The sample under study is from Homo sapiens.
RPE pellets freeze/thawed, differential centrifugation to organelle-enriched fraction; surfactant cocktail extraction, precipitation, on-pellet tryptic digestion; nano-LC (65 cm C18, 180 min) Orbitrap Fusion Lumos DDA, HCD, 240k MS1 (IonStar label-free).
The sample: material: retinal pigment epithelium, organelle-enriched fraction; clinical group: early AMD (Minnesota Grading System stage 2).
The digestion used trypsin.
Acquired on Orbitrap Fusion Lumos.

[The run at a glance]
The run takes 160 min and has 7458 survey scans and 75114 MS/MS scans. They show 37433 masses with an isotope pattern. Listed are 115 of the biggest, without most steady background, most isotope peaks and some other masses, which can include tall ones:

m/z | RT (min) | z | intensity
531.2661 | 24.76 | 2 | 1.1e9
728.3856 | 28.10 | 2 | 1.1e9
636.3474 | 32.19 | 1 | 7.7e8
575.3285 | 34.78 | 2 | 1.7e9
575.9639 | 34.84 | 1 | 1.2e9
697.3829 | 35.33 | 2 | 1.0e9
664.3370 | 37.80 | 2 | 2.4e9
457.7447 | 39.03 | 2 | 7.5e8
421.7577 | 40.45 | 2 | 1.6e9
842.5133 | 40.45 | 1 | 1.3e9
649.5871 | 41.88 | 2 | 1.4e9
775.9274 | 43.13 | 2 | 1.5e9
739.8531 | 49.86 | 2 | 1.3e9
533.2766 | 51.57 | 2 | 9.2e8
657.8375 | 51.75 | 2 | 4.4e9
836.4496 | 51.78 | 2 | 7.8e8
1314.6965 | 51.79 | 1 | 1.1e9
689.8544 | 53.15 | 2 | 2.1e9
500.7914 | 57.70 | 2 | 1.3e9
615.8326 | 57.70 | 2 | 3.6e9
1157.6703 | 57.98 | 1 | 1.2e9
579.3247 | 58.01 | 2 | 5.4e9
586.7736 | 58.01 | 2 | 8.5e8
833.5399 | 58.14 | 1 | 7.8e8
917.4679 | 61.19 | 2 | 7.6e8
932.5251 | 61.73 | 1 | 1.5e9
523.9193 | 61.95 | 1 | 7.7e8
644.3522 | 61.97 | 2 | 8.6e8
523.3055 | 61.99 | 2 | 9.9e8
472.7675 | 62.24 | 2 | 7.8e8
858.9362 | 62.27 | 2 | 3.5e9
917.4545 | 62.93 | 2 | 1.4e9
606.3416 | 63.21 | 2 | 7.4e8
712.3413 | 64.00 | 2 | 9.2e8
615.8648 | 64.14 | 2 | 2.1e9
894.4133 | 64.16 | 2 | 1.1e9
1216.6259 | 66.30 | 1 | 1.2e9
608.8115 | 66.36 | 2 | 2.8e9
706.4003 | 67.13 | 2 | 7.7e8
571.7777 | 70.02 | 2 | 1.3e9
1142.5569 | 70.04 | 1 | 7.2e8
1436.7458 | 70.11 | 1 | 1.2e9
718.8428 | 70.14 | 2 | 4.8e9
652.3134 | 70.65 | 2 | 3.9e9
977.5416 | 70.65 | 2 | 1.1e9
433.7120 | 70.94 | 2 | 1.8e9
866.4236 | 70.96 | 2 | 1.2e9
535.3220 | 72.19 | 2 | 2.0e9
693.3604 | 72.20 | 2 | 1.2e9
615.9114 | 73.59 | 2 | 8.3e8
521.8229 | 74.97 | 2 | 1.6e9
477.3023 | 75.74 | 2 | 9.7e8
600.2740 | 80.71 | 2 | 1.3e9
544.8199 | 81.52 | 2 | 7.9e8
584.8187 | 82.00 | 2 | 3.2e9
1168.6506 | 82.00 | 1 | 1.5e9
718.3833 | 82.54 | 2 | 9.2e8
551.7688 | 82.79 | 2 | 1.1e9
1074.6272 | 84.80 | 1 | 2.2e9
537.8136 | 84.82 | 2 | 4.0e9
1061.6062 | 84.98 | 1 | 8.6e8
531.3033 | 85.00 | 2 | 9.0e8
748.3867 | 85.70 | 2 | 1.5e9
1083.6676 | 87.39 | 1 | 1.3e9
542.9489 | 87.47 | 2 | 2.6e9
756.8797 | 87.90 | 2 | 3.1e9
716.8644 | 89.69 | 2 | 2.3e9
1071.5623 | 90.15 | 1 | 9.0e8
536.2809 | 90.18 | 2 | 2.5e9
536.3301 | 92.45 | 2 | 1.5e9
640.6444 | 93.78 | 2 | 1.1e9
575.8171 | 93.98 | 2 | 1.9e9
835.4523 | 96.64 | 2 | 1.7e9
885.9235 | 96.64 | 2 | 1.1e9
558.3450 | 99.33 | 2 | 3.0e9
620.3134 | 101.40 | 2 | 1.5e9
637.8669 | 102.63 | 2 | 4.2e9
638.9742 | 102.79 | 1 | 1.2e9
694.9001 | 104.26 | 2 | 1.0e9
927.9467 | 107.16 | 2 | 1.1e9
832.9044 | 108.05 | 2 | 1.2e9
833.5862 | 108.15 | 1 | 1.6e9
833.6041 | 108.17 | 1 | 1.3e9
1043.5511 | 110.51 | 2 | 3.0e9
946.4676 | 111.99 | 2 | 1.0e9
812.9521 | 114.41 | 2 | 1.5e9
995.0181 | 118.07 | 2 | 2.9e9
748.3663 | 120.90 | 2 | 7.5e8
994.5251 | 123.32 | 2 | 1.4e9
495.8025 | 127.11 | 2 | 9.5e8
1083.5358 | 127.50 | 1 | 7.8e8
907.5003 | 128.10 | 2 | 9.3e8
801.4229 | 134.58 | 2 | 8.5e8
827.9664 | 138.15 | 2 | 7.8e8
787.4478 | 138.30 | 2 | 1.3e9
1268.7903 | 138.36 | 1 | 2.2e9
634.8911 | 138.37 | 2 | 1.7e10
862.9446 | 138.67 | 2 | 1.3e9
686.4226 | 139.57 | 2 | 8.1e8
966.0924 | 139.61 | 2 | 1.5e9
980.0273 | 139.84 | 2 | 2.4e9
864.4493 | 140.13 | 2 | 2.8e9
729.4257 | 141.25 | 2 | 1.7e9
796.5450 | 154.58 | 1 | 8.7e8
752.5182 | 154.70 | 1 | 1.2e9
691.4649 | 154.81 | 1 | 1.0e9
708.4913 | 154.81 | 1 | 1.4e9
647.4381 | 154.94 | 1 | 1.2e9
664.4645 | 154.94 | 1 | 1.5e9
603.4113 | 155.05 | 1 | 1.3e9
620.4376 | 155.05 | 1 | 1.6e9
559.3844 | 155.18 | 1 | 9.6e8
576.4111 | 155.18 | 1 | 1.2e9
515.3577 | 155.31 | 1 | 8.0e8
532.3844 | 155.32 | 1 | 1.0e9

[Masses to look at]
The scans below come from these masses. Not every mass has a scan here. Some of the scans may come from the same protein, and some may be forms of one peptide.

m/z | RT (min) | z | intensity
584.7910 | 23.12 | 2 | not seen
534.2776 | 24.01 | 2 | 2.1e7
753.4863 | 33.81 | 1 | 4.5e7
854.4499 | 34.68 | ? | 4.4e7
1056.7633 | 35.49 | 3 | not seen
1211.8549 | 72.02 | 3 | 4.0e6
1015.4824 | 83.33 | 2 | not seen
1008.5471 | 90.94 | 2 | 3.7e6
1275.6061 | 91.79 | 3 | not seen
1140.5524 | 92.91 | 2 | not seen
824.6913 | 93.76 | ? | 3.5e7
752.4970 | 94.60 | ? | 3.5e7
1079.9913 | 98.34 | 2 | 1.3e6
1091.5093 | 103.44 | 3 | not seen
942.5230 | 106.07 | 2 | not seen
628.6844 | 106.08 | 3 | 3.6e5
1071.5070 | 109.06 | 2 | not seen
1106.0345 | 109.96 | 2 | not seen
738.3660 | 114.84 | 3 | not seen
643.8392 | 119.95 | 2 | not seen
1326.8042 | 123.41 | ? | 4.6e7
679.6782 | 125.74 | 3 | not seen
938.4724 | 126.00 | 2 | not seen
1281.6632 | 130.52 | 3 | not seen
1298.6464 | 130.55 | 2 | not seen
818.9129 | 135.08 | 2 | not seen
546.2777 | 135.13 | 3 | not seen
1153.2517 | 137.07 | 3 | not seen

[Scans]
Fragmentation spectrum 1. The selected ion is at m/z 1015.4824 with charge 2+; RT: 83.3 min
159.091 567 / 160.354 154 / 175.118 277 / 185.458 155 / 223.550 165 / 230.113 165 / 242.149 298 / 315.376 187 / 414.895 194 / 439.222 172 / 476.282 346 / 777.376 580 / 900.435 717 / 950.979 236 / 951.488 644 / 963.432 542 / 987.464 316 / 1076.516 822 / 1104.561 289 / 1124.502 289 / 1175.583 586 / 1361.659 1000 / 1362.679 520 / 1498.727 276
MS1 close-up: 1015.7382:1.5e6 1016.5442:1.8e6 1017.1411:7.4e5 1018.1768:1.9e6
Fragment ions: 175.118 y1 +R, 476.282 y4 +TTV, 777.376 y7 +GED, 963.432 y9 +AD, 1076.516 y10 +I, 1175.583 y11 +V, 1361.659 y12 +W, 1498.727 y13 +H, 900.435 y16^2 +PGF, 159.091 immonium W
Possible peptides:
#1 TEPGFHWVIADGEDTTVR, confident, 99%
Source protein: Deoxyribonuclease-1-like 1 (DNASE1L1, P49184)

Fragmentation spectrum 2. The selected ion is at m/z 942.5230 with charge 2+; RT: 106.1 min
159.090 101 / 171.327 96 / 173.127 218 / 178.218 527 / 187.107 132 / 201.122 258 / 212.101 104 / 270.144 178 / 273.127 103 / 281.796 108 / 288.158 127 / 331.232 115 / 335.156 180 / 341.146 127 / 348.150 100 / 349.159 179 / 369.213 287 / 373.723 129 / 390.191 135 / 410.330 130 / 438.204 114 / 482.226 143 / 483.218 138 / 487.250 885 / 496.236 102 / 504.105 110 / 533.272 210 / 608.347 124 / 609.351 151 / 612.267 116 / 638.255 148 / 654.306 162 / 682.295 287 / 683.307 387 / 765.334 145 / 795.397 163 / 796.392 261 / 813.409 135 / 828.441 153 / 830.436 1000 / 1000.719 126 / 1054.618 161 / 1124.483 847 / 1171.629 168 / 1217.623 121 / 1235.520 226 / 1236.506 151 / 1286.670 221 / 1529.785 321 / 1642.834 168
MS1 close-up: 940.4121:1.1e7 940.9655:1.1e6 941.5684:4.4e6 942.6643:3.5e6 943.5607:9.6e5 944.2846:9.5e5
Fragment ions: 533.272 y5, 830.436 y8 +PSL, 1171.629 y11 +DLL, 1286.670 y12 +D, 1529.785 y15 +GSV, 1642.834 y16 +I, 828.441 b8, 1054.618 b10 +LL, 813.409 y8-17
Possible peptides:
#1 KLIGSVDDLLPSLPSSSR, fairly confident, 90%
Source protein: Protein-tyrosine kinase 2-beta (PTK2B, Q14289)

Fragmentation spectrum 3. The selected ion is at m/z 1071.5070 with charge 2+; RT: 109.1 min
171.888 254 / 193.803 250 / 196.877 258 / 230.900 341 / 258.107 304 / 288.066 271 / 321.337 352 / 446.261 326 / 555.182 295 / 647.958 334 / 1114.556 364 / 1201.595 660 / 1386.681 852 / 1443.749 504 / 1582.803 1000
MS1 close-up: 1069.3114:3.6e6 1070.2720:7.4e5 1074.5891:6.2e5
Fragment ions: 1114.556 y10, 1201.595 y11 +S, 1386.681 y13 +GQ, 1582.803 y15 +PV, 258.107 b3 +AAD
Possible peptides:
#1 AADMGNPVGQSGLGMAYLYGR[Methyl], doubtful, 35%
Source protein: Protein sel-1 homolog 1 (SEL1L, Q9UBV2), if the peptide is right

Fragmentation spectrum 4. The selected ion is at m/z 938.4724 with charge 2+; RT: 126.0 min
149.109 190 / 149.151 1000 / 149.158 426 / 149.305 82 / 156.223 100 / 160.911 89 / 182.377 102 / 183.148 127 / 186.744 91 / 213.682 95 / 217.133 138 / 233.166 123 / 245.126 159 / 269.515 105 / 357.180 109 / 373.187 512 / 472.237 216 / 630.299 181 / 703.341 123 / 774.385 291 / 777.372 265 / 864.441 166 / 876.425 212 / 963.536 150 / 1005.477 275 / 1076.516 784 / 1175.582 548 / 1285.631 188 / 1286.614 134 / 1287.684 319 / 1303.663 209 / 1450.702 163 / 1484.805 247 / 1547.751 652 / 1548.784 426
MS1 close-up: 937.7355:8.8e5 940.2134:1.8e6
Fragment ions: 472.237 y4, 630.299 y6 +TG, 777.372 y7 +F, 876.425 y8 +V, 1005.477 y9 +E, 1076.516 y10 +A, 1175.582 y11 +V, 1303.663 y12 +Q, 1450.702 y13 +F, 1547.751 y14 +P, 774.385 y14^2, 1285.631 y12-18, 1286.614 y12-17, 217.133 internal-PF-28, 245.126 internal-PF, 373.187 internal-QPF
Possible peptides:
#1 LSQPFQVAEVFTGHMGK, confident, 99%
Source protein: ATP synthase F(1) complex subunit beta, mitochondrial (ATP5F1B, P06576)

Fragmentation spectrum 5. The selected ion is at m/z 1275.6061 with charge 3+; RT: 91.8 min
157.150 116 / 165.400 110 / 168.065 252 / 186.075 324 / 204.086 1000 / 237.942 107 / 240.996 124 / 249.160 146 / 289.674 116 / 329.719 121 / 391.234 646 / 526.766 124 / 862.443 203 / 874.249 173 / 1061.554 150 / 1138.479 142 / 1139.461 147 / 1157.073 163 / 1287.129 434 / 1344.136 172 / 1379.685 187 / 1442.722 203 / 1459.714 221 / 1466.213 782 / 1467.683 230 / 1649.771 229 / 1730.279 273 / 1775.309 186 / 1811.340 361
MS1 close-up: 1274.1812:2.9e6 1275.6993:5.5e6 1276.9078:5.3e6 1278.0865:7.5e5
Fragment ions: 391.234 y3 +PFK, 862.443 y7, 1442.722 y13, 1157.073 y20^2, 1287.129 y22^2 +PY, 1138.479 b10, 249.160 a2
Possible peptides:
#1 IYGSEEDLC[Carbamidomethyl]ALPYHEVYTIQGNSHGKPC[Carbamidomethyl]TIPFK selected as M+1, tentative, 60%
Source protein: C-type mannose receptor 2 (MRC2, Q9UBG0), if the peptide is right

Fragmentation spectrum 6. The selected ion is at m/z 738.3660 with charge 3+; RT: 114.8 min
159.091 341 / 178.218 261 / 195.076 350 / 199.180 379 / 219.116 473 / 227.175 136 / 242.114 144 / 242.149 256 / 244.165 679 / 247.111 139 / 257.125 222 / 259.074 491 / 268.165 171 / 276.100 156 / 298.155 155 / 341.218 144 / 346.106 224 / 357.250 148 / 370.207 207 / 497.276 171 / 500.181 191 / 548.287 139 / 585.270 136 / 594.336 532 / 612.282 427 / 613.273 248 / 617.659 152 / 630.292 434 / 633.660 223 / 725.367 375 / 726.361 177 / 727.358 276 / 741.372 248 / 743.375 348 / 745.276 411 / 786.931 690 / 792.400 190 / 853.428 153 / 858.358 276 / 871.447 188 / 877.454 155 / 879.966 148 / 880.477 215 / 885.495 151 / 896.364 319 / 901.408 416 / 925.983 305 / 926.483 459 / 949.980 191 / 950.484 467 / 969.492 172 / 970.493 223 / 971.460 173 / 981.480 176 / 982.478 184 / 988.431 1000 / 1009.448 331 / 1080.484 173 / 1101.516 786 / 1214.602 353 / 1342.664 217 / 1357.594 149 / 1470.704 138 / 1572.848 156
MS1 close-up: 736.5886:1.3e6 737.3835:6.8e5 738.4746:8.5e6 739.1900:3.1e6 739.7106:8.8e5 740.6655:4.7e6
Fragment ions: 244.165 y2 +PK, 357.250 y3 +L, 741.372 y6 +SC[Carbamidomethyl]H, 901.408 y7 +C[Carbamidomethyl], 988.431 y8 +S, 1101.516 y9 +L, 1214.602 y10 +L, 1342.664 y11 +Q, 1470.704 y12 +Q, 792.400 y13^2 +I, 877.454 y15^2 +GI, 925.983 y16^2 +P, 617.659 y16^3, 969.492 y17^2 +S, 276.100 b2 +QM[Oxidation], 630.292 b6, 743.375 b7 +I, 871.447 b8 +Q, 727.358 y12-17^2, 259.074 b2-17, 346.106 b3-17, 500.181 b5-17, 612.282 b6-18, 613.273 b6-17, 725.367 b7-18, 853.428 b8-18, 981.480 b9-18, 982.478 b9-17, 199.180 internal-II-28, 227.175 internal-II, 242.114 internal-SPG, 242.149 internal-IQ, 257.125 internal-QQ, 268.165 internal-PGI, 370.207 internal-IQQ, 926.483 y16^2 isotope
Possible peptides:
#1 QM[Oxidation]SPGIIQQLLSC[Carbamidomethyl]SC[Carbamidomethyl]HLPK, confident, 99%
Source protein: Zinc transporter ZIP12 (SLC39A12, Q504Y0)

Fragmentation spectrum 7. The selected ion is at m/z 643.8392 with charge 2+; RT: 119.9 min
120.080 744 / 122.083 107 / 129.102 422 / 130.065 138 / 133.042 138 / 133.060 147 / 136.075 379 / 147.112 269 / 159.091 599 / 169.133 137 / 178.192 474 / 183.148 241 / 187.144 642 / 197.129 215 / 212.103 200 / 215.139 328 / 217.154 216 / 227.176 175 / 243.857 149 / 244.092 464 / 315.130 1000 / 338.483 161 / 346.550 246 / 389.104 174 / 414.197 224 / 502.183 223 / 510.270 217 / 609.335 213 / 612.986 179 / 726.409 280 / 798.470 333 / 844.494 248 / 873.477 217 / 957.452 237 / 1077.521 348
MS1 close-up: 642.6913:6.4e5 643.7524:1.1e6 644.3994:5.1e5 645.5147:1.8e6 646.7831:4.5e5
Fragment ions: 217.154 y2 +VV, 726.409 y7, 873.477 y8 +F, 244.092 b2 +DQ, 315.130 b3 +A, 414.197 b4 +V, 957.452 b9, 609.335 internal-PQNGLV, 120.080 immonium F
Possible peptides:
#1 DQAVFPQNGLVV, confident, 99%
Source protein: Major vault protein (MVP, Q14764)

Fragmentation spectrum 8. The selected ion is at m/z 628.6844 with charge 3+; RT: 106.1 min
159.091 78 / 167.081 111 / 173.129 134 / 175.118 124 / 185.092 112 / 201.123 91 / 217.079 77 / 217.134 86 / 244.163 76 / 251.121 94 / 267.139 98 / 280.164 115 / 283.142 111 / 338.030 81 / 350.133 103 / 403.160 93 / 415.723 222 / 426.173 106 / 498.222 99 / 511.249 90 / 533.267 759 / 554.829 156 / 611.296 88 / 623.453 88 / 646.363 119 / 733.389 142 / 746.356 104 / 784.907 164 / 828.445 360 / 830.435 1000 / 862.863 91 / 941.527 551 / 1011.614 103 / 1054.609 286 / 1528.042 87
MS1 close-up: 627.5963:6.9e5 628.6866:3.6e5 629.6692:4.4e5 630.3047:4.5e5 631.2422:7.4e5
The same neutral mass as scan 2, at another charge and at about the same time. Recurring here: that scan's b8, b10, y5 and y8.
Fragment ions: 175.118 y1 +R, 533.267 y5, 267.139 y5^2, 646.363 y6 +L, 733.389 y7 +S, 830.435 y8 +P, 415.723 y8^2, 828.445 b8, 941.527 b9 +L, 1054.609 b10 +L, 167.081 internal-PS-18, 173.129 internal-SL-28, 185.092 internal-PS, 201.123 internal-SL
Possible peptides:
#1 KLIGSVDDLLPSLPSSSR, fairly confident, 90%
Source protein: Protein-tyrosine kinase 2-beta (PTK2B, Q14289)

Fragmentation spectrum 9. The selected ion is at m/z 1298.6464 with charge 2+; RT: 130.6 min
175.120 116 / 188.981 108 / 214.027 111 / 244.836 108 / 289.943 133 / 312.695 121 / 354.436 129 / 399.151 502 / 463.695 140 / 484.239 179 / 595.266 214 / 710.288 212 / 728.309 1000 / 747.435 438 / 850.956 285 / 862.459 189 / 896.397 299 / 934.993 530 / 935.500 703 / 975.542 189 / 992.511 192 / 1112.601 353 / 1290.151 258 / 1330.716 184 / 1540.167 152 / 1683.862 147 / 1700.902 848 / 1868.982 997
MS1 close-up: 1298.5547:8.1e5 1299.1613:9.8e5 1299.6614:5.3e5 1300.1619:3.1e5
Fragment ions: 175.120 y1 +R, 747.435 y7, 862.459 y8 +D, 975.542 y9 +L, 1112.601 y10 +H, 1330.716 y12 +FA, 1700.902 y16, 850.956 y16^2, 1868.982 y18 +PA, 934.993 y18^2, 992.511 y19^2 +D, 399.151 b4, 728.309 b7 +LTD, 896.397 b9 +PA, 1683.862 y16-17, 595.266 b6-18, 710.288 b7-18, 1290.151 parent-17^2, 935.500 y18^2 isotope
Possible peptides:
#1 PADDLTDPAPATTFAHLDATTVLSR, fairly confident, 90%
Source protein: ATP synthase F(1) complex subunit beta, mitochondrial (ATP5F1B, P06576)

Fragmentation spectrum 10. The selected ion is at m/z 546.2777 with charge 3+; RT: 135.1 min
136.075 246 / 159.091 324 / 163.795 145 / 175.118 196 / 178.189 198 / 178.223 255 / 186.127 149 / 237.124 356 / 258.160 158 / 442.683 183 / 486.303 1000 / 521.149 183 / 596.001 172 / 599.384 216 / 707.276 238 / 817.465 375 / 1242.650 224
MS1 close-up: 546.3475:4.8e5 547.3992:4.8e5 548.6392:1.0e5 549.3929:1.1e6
Fragment ions: 175.118 y1 +R, 486.303 y4 +PTL, 599.384 y5 +L, 817.465 y7 +SM, 707.276 b6
Possible peptides:
#1 TC[Carbamidomethyl]NMTVLSMLPTLR, fairly confident, 90%
Source protein: Peroxisomal biogenesis factor 3 (PEX3, P56589)

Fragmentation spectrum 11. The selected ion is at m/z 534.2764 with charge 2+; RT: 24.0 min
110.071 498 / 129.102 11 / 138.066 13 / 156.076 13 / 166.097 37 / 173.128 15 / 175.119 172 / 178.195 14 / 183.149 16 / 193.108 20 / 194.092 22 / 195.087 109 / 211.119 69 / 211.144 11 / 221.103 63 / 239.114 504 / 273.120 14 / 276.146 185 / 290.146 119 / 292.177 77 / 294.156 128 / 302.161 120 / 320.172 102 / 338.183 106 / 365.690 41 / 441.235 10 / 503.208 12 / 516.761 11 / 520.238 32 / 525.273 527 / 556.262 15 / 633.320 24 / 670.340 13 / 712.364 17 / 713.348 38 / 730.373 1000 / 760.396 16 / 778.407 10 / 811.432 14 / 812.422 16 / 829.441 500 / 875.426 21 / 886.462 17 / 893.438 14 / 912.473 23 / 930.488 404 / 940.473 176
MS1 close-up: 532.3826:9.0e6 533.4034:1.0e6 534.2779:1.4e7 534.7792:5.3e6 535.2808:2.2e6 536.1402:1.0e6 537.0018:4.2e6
Fragment ions: 175.119 y1 +R, 290.146 y2 +D, 520.238 y4 +TE, 633.320 y5 +I, 730.373 y6 +P, 365.690 y6^2, 829.441 y7 +V, 930.488 y8 +T, 239.114 b2 +HT, 338.183 b3 +V, 778.407 b7, 893.438 b8 +D, 273.120 y2-17, 503.208 y4-17, 712.364 y6-18, 713.348 y6-17, 811.432 y7-18, 812.422 y7-17, 912.473 y8-18, 221.103 b2-18, 320.172 b3-18, 760.396 b7-18, 875.426 b8-18, 211.119 a2, 525.273 parent-18^2, 183.149 internal-PI-28, 211.144 internal-PI, 441.235 internal-PITE, 556.262 internal-PITED, 110.071 immonium H
Possible peptides:
#1 HTVPITEDR, confident, 99%
Source protein: Lysosomal acid phosphatase (ACP2, P11117)

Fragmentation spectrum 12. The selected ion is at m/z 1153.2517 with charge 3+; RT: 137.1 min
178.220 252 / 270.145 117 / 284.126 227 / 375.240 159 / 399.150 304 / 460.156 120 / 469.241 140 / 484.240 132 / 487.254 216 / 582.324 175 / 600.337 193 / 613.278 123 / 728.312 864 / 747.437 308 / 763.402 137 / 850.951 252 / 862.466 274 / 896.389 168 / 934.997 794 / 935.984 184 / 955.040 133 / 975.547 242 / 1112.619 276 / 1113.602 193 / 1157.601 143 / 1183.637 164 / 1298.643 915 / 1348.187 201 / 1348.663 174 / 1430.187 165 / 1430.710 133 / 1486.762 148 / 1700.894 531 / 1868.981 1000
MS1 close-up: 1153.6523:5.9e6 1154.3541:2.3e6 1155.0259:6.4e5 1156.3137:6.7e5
Compared with scan 9, this peptide measures about 861.46 Da heavier. Recurring here: scan 9's y7, y9, y10, y16, y16^2, y18 and y18^2.
Fragment ions: 375.240 y3 +LSR, 747.437 y7, 975.547 y9 +LD, 1112.619 y10 +H, 1183.637 y11 +A, 1700.894 y16, 850.951 y16^2, 1868.981 y18 +PA, 934.997 y18^2, 1348.187 y26^2, 487.254 b5, 600.337 b6 +I, 763.402 b7 +Y, 862.466 b8 +V, 1298.643 b25^2, 270.145 b3-18, 469.241 b5-18, 582.324 b6-18, 284.126 internal-PAD, 399.150 internal-PADD
Possible peptides:
#1 TSVQAIYVPADDLTDPAPATTFAHLDATTVLSR, fairly confident, 90%
Source protein: ATP synthase F(1) complex subunit beta, mitochondrial (ATP5F1B, P06576)

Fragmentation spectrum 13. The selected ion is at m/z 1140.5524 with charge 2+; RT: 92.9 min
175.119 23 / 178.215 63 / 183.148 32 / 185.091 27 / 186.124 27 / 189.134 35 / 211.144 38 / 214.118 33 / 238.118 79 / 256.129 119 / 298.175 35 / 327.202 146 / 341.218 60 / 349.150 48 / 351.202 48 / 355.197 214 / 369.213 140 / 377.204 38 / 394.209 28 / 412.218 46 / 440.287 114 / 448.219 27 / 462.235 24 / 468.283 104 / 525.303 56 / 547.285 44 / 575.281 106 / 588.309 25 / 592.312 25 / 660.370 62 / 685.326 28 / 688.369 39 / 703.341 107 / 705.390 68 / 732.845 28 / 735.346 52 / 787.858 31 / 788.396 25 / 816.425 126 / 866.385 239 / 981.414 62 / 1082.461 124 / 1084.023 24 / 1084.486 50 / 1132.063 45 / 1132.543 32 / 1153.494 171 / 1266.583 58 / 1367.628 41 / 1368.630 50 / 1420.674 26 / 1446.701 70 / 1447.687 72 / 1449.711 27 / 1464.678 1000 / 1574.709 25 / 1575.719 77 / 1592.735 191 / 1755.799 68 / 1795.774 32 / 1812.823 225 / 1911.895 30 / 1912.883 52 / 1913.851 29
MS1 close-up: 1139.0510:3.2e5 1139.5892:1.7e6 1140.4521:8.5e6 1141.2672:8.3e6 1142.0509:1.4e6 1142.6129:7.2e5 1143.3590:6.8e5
Fragment ions: 175.119 y1 +R, 735.346 y6, 866.385 y7 +M, 981.414 y8 +D, 1082.461 y9 +T, 1153.494 y10 +A, 1266.583 y11 +L, 1367.628 y12 +T, 1464.678 y13 +P, 732.845 y13^2, 1592.735 y14 +Q, 1755.799 y15 +Y, 1812.823 y16 +G, 1911.895 y17 +V, 211.144 b2 +IP, 298.175 b3 +S, 369.213 b4 +A, 468.283 b5 +V, 525.303 b6 +G, 688.369 b7 +Y, 816.425 b8 +Q, 1575.719 y14-17, 351.202 b4-18, 183.148 a2, 341.218 a4, 440.287 a5, 660.370 a7, 185.091 internal-PS, 238.118 internal-PSA-18, 256.129 internal-PSA, 349.150 internal-GYQ, 355.197 internal-PSAV, 412.218 internal-PSAVG, 448.219 internal-VGYQ, 575.281 internal-PSAVGY, 1368.630 y12 isotope, 1912.883 y17 isotope
Possible peptides:
#1 IPSAVGYQPTLATDMGTMQE[Methyl]R, leaning, 65%
#2 IPSAVGYQPTLATDMGTMQER[Methyl], doubtful, 20%
The site of the modification is ambiguous.
Source protein: ATP synthase F(1) complex subunit beta, mitochondrial (ATP5F1B, P06576)

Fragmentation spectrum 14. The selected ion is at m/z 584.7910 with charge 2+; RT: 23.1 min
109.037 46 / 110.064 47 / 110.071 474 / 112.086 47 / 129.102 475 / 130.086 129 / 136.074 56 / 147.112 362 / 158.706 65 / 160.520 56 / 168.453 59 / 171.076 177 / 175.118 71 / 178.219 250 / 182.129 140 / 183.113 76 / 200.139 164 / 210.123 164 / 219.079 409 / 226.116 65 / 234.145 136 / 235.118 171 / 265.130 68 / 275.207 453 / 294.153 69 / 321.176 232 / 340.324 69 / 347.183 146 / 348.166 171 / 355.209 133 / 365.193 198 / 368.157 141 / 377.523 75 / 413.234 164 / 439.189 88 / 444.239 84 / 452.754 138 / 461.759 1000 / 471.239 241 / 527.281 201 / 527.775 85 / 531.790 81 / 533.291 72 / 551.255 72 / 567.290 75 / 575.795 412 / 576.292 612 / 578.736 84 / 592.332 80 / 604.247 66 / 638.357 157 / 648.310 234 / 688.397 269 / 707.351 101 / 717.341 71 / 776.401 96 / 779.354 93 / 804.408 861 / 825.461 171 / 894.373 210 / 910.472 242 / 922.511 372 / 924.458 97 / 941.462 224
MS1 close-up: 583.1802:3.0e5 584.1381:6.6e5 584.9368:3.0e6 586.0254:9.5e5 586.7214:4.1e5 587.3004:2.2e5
Fragment ions: 147.112 y1 +K, 275.207 y2 +K, 688.397 y6, 825.461 y7 +H, 413.234 y7^2, 922.511 y8 +P, 461.759 y8^2, 527.281 y9^2 +M, 779.354 b7, 894.373 b8 +D, 129.102 y1-18, 130.086 y1-17, 452.754 y8-18^2, 219.079 a2, 575.795 parent-18^2, 648.310 internal-PHNALD, 110.071 immonium H
Possible peptides:
#1 DMPHNALDKK, confident, 99%
Source protein: Protein-tyrosine kinase 2-beta (PTK2B, Q14289)
Apparently also in the isolation window: QVHPDTGISSK (2+), giving 234.145 y2, 321.176 y3, 365.193 b3, 592.332 y6, 804.408 y8

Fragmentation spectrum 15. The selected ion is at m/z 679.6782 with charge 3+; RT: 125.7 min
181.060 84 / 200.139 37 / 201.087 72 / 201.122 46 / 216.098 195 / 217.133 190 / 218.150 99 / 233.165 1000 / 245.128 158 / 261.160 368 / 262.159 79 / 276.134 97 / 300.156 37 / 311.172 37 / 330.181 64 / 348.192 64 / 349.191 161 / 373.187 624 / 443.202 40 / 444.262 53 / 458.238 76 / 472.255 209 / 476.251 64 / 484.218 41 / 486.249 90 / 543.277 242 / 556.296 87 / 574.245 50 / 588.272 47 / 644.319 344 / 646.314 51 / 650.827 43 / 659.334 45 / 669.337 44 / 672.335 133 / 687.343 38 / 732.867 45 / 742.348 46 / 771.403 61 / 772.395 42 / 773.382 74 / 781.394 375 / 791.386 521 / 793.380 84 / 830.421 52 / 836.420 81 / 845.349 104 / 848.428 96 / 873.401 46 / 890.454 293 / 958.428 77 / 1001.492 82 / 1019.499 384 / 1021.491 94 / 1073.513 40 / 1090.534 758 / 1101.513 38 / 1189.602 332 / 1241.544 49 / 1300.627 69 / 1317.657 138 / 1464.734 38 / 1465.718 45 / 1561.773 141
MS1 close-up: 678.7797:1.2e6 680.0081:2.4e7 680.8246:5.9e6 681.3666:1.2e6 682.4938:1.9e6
Fragment ions: nothing assigned
Possible peptides: none found

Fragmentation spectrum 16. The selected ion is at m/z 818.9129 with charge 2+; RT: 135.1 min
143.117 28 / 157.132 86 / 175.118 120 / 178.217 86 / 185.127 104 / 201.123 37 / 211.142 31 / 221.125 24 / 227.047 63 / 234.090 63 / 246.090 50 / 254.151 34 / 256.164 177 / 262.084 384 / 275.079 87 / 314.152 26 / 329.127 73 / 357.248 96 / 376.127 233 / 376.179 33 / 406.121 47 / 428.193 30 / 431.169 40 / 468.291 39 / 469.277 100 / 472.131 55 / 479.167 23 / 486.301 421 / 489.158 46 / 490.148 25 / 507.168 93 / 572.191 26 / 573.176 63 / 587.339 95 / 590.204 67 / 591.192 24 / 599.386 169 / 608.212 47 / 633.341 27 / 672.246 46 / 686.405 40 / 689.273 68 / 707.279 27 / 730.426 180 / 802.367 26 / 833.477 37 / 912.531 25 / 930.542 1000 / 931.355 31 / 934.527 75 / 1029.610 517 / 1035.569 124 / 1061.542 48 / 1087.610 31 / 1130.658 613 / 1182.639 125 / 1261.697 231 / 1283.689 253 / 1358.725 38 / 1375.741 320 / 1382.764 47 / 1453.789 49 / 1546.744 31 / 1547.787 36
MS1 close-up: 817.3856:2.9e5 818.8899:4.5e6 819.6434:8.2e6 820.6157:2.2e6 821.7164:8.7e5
The same neutral mass as scan 10, at another charge and at about the same time. Shared peaks include scan 10's b6, y1, y4 and y5.
Fragment ions: 175.118 y1 +R, 486.301 y4 +PTL, 599.386 y5 +L, 730.426 y6 +M, 930.542 y8 +LS, 1029.610 y9 +V, 1130.658 y10 +T, 1261.697 y11 +M, 1375.741 y12 +N, 262.084 b2 +TC[Carbamidomethyl], 376.127 b3 +N, 507.168 b4 +M, 608.212 b5 +T, 707.279 b6 +V, 468.291 y4-18, 469.277 y4-17, 912.531 y8-18, 1358.725 y12-17, 489.158 b4-18, 590.204 b5-18, 591.192 b5-17, 689.273 b6-18, 234.090 a2, 201.123 internal-TV, 211.142 internal-LP, 246.090 internal-NM, 275.079 internal-C[Carbamidomethyl]N, 406.121 internal-C[Carbamidomethyl]NM
Possible peptides:
#1 TC[Carbamidomethyl]NMTVLSMLPTLR, confident, 99%
Source protein: Peroxisomal biogenesis factor 3 (PEX3, P56589)
Apparently also in the isolation window: ALAVTFTTFVTEPLK (2+), giving 185.127 b2, 256.164 b3, 357.248 y3, 587.339 y5, 686.405 y6, 833.477 y7, 934.527 y8, 1035.569 y9, 1182.639 y10, 1283.689 y11, 1453.789 y13

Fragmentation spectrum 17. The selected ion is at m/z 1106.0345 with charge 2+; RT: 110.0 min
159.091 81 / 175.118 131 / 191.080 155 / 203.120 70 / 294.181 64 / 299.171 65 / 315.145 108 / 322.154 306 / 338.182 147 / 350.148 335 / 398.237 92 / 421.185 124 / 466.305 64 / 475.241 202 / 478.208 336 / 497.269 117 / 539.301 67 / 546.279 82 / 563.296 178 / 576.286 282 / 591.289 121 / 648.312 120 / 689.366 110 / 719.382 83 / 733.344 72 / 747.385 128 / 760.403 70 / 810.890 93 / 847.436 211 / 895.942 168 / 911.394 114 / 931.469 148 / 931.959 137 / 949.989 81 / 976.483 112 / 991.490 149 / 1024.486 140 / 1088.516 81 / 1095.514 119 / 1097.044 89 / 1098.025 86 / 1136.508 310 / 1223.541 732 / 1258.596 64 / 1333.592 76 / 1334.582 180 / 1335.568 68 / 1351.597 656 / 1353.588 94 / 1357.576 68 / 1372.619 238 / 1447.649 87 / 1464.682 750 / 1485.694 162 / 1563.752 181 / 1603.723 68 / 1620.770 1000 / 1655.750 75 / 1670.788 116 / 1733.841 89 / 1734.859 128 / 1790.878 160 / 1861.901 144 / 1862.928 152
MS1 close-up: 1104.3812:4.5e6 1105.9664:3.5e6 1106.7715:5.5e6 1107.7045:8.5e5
Fragment ions: 175.118 y1 +R, 338.182 y2 +Y, 475.241 y3 +H, 576.286 y4 +T, 689.366 y5 +L, 760.403 y6 +A, 847.436 y7 +S, 976.483 y8 +E, 1136.508 y9 +C[Carbamidomethyl], 1223.541 y10 +S, 1351.597 y11 +Q, 1464.682 y12 +L, 1563.752 y13 +V, 1620.770 y14 +G, 810.890 y14^2, 1733.841 y15 +I, 1790.878 y16 +G, 895.942 y16^2, 1861.901 y17 +A, 931.469 y17^2, 350.148 b2 +YW, 421.185 b3 +A, 478.208 b4 +G, 591.289 b5 +I, 648.312 b6 +G, 747.385 b7 +V, 1333.592 y11-18, 1334.582 y11-17, 1447.649 y12-17, 322.154 a2, 563.296 a5, 719.382 a7, 299.171 internal-AGIG, 315.145 internal-WAG, 398.237 internal-GVLQ, 159.091 immonium W, 1734.859 y15 isotope
Possible peptides:
#1 YWAGIGVLQSC[Carbamidomethyl]ESALTHYR, confident, 99%
Source protein: Protein sel-1 homolog 1 (SEL1L, Q9UBV2)

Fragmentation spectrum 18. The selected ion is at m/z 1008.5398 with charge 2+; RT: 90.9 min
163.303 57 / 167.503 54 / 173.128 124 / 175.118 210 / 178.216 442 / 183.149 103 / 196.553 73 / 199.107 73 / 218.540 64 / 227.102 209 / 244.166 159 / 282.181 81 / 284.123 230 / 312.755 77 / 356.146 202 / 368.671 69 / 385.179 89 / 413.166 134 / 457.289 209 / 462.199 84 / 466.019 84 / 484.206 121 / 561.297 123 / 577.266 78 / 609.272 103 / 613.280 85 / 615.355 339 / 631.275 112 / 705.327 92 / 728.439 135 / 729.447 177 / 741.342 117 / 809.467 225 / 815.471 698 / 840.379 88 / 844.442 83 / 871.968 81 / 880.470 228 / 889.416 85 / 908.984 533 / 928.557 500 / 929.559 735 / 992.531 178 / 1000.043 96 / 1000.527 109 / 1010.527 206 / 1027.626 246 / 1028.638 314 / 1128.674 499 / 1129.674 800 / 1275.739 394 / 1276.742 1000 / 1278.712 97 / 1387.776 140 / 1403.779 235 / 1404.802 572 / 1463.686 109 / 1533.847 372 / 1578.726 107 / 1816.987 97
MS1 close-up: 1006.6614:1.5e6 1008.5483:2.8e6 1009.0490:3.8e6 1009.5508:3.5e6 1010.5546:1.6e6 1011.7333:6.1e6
Fragment ions: 244.166 y2 +PK, 457.289 y4 +GR, 615.355 y6 +SA, 728.439 y7 +L, 815.471 y8 +S, 928.557 y9 +L, 1027.626 y10 +V, 1128.674 y11 +T, 1275.739 y12 +F, 613.280 b6, 741.342 b7 +Q, 173.128 a2, 284.123 internal-GPE, 356.146 internal-PEE, 413.166 internal-GPEE, 484.206 internal-PEEQ, 631.275 internal-PEEQF, 1028.638 y10 isotope
Possible peptides:
#1 SLGPEEQFTVLSLSAGRPK, confident, 99%
Source protein: Major vault protein (MVP, Q14764)

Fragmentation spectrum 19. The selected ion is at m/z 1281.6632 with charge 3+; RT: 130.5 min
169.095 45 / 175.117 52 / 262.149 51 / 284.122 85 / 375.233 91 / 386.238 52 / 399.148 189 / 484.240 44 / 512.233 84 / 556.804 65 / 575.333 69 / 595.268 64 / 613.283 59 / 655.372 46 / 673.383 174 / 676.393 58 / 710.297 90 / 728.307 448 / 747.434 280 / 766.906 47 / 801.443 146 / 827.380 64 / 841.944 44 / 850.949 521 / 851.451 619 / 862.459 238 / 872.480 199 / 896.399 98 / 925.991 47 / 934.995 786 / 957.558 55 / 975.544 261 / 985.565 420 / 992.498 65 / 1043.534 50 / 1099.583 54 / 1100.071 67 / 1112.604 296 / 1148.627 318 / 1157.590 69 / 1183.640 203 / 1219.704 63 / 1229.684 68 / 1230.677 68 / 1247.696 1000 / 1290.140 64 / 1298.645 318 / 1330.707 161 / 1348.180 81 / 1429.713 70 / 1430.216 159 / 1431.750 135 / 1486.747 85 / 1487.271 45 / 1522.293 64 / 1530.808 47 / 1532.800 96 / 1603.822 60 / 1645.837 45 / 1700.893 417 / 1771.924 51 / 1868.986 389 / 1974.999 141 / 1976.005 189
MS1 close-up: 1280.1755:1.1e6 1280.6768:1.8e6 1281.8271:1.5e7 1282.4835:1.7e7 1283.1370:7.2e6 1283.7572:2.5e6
Against scan 12, the neutral mass is about 385.23 Da heavier. Recurring here: scan 12's y9, y10, y11, y16, y16^2, y18, y18^2 and y26^2. Shifted by that mass: that scan's b5 to 872.480 (b9 here), b6 to 985.565 (b10 here), b7 to 1148.627 (b11 here), b8 to 1247.696 (b12 here).
Fragment ions: 175.117 y1 +R, 262.149 y2 +S, 375.233 y3 +L, 676.393 y6 +TTV, 747.434 y7 +A, 862.459 y8 +D, 975.544 y9 +L, 1112.604 y10 +H, 556.804 y10^2, 1183.640 y11 +A, 1330.707 y12 +F, 1431.750 y13 +T, 1532.800 y14 +T, 766.906 y14^2, 1700.893 y16 +PA, 850.949 y16^2, 1771.924 y17 +A, 1868.986 y18 +P, 934.995 y18^2, 992.498 y19^2 +D, 1298.645 y25^2, 1348.180 y26^2 +V, 1429.713 y27^2 +Y, 386.238 b4, 673.383 b7 +TSV, 801.443 b8 +Q, 872.480 b9 +A, 985.565 b10 +I, 1148.627 b11 +Y, 1247.696 b12 +V, 1530.808 b15 +PAD, 1645.837 b16 +D, 1974.999 b19 +LTD, 841.944 y16-18^2, 925.991 y18-18^2, 1290.140 y25-17^2, 169.095 b2-17, 655.372 b7-18, 1229.684 b12-18, 1230.677 b12-17, 1219.704 a12, 284.122 internal-PAD, 399.148 internal-PADD, 512.233 internal-PADDL, 613.283 internal-PADDLT, 851.451 y16^2 isotope, 1430.216 y27^2 isotope, 1976.005 b19 isotope
Possible peptides:
#1 KGSITSVQAIYVPADDLTDPAPATTFAHLDATTVLSR, confident, 99%
Source protein: ATP synthase F(1) complex subunit beta, mitochondrial (ATP5F1B, P06576)

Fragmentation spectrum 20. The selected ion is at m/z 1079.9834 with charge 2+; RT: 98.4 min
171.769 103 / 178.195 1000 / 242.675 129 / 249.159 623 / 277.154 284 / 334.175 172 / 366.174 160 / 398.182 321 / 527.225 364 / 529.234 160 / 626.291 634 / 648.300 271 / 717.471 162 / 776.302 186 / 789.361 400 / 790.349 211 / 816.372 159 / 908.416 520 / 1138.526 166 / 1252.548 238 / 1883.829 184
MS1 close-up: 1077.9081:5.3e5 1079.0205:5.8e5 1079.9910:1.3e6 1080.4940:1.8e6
Fragment ions: 648.300 y5, 908.416 y7 +PY, 1252.548 y10 +C[Carbamidomethyl]AL, 277.154 b2 +IY, 334.175 b3 +G, 776.302 b7-18, 249.159 a2, 366.174 internal-HEV, 398.182 internal-PYH, 527.225 internal-PYHE, 626.291 internal-PYHEV, 789.361 internal-PYHEVY
Possible peptides:
#1 IYGSEEDLC[Carbamidomethyl]ALPYHEVYT, fairly confident, 90%
Source protein: C-type mannose receptor 2 (MRC2, Q9UBG0)

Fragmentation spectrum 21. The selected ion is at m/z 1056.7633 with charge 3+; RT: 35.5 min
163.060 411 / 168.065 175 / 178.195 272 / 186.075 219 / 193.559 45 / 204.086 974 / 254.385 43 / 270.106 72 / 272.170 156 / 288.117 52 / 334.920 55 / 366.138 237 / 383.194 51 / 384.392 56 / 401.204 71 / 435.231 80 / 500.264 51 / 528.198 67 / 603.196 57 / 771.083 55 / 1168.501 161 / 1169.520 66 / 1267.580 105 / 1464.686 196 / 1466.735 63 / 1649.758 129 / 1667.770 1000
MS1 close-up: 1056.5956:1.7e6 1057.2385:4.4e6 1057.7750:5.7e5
Fragment ions: 272.170 y2 +PR, 435.231 y3 +Y, 288.117 b3 +EAS, 401.204 b4 +I, 500.264 b5 +V, 270.106 b3-18, 383.194 b4-18, 168.065 oxonium HexNAc-2H2O, 186.075 oxonium HexNAc-H2O, 204.086 oxonium HexNAc, 366.138 oxonium HexHexNAc, 1464.686 Y0, 1667.770 Y1
Possible peptides:
#1 EASIVGEN[Glycan:HexNAc2Hex8]ETYPR selected as M+1, fairly confident, 90%
Source protein: Protein sel-1 homolog 1 (SEL1L, Q9UBV2)

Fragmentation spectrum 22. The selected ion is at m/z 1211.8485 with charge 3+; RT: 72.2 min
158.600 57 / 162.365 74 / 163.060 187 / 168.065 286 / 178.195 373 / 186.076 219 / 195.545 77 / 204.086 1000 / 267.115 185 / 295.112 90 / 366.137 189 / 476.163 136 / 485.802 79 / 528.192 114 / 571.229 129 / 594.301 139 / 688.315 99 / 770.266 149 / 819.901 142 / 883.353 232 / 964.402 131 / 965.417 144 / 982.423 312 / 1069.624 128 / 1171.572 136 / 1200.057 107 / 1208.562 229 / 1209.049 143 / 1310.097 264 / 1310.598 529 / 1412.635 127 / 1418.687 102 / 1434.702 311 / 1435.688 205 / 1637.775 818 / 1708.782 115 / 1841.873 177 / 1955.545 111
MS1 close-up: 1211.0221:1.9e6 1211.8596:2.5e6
Fragment ions: 594.301 y4, 1434.702 y12, 295.112 b2 +MY, 770.266 b7, 883.353 b8 +I, 982.423 b9 +V, 964.402 b9-18, 267.115 a2, 168.065 oxonium HexNAc-2H2O, 186.076 oxonium HexNAc-H2O, 204.086 oxonium HexNAc, 366.137 oxonium HexHexNAc, 528.192 oxonium Hex2HexNAc, 1208.562 Y0^2, 1310.097 Y1^2, 1310.598 Y1^2 isotope
Possible peptides:
#1 MYSEGSDIVPQSN[Glycan:HexNAc2Hex5]ETALHYFK selected as M+1, fairly confident, 90%
Source protein: Protein sel-1 homolog 1 (SEL1L, Q9UBV2)

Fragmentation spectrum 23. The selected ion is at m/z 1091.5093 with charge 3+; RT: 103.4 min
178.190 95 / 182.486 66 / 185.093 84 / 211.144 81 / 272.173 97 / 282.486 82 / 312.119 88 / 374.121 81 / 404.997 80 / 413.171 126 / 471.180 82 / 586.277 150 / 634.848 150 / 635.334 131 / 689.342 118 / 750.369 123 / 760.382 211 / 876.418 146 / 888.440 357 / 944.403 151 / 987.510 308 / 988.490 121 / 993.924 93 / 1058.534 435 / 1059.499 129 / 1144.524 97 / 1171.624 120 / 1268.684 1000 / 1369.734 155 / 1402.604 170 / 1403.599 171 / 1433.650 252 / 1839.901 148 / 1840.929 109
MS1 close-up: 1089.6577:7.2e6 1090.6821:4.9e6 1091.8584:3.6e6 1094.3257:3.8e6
Fragment ions: 272.173 y2 +PR, 689.342 y6, 760.382 y7 +A, 888.440 y8 +Q, 987.510 y9 +V, 1058.534 y10 +A, 1171.624 y11 +L, 1268.684 y12 +P, 634.848 y12^2, 1369.734 y13 +T, 1839.901 y17, 1433.650 b12, 993.924 b17-18^2, 185.093 internal-SP, 211.144 internal-PL, 374.121 internal-DEE
Possible peptides:
#1 DGSKPLLC[Carbamidomethyl]HYMMPDEETPLAVQAC[Carbamidomethyl]GLSPR, fairly confident, 90%
Source protein: Peroxisomal biogenesis factor 3 (PEX3, P56589)

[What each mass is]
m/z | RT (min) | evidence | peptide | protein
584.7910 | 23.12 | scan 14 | DMPHNALDKK | PTK2B
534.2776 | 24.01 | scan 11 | HTVPITEDR | ACP2
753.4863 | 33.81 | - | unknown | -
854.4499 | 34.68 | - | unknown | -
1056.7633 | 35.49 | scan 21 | EASIVGEN[Glycan:HexNAc2Hex8]ETYPR selected as M+1 | SEL1L
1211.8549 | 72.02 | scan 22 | MYSEGSDIVPQSN[Glycan:HexNAc2Hex5]ETALHYFK selected as M+1 | SEL1L
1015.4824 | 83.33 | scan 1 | TEPGFHWVIADGEDTTVR | DNASE1L1
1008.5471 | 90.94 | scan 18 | SLGPEEQFTVLSLSAGRPK | MVP
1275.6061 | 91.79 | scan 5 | IYGSEEDLC[Carbamidomethyl]ALPYHEVYTIQGNSHGKPC[Carbamidomethyl]TIPFK selected as M+1 (uncertain) | MRC2, if the peptide is right
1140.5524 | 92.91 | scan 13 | IPSAVGYQPTLATDMGTMQE[Methyl]R (site uncertain) | ATP5F1B
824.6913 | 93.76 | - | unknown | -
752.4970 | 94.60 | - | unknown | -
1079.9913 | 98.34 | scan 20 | IYGSEEDLC[Carbamidomethyl]ALPYHEVYT | MRC2
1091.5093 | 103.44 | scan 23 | DGSKPLLC[Carbamidomethyl]HYMMPDEETPLAVQAC[Carbamidomethyl]GLSPR | PEX3
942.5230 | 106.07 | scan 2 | KLIGSVDDLLPSLPSSSR | PTK2B
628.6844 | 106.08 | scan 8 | KLIGSVDDLLPSLPSSSR | PTK2B
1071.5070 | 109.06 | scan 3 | AADMGNPVGQSGLGMAYLYGR[Methyl] (only a guess) | SEL1L, if the peptide is right
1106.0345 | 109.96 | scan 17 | YWAGIGVLQSC[Carbamidomethyl]ESALTHYR | SEL1L
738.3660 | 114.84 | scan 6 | QM[Oxidation]SPGIIQQLLSC[Carbamidomethyl]SC[Carbamidomethyl]HLPK | SLC39A12
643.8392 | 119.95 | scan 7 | DQAVFPQNGLVV | MVP
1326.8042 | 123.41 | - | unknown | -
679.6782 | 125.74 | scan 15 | unknown | -
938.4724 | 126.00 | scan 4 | LSQPFQVAEVFTGHMGK | ATP5F1B
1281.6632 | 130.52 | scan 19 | KGSITSVQAIYVPADDLTDPAPATTFAHLDATTVLSR | ATP5F1B
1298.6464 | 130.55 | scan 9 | PADDLTDPAPATTFAHLDATTVLSR | ATP5F1B
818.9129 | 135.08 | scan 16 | TC[Carbamidomethyl]NMTVLSMLPTLR | PEX3
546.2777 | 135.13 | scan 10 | TC[Carbamidomethyl]NMTVLSMLPTLR | PEX3
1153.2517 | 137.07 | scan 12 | TSVQAIYVPADDLTDPAPATTFAHLDATTVLSR | ATP5F1B

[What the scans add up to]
- Scans 2, 8 and 14: 2 peptides of Protein-tyrosine kinase 2-beta (PTK2B, Q14289). These scans cover residues 189-198 and 919-936 of its 1009 residues.
- Scans 4, 9, 12, 13 and 19: 5 peptides of ATP synthase F(1) complex subunit beta, mitochondrial (ATP5F1B, P06576). These scans cover residues 325-345, 351-387 and 464-480 of its 529 residues.
- Scans 7 and 18: 2 peptides of Major vault protein (MVP, Q14764). These scans cover residues 488-506 and 624-635 of its 893 residues.
- Scans 10, 16 and 23: 2 peptides of Peroxisomal biogenesis factor 3 (PEX3, P56589). These scans cover residues 64-77 and 228-256 of its 373 residues.
- Scans 17, 21 and 22: 3 peptides of Protein sel-1 homolog 1 (SEL1L, Q9UBV2). These scans cover residues 301-319, 419-439 and 601-613 of its 794 residues. Scan 3 may belong here too.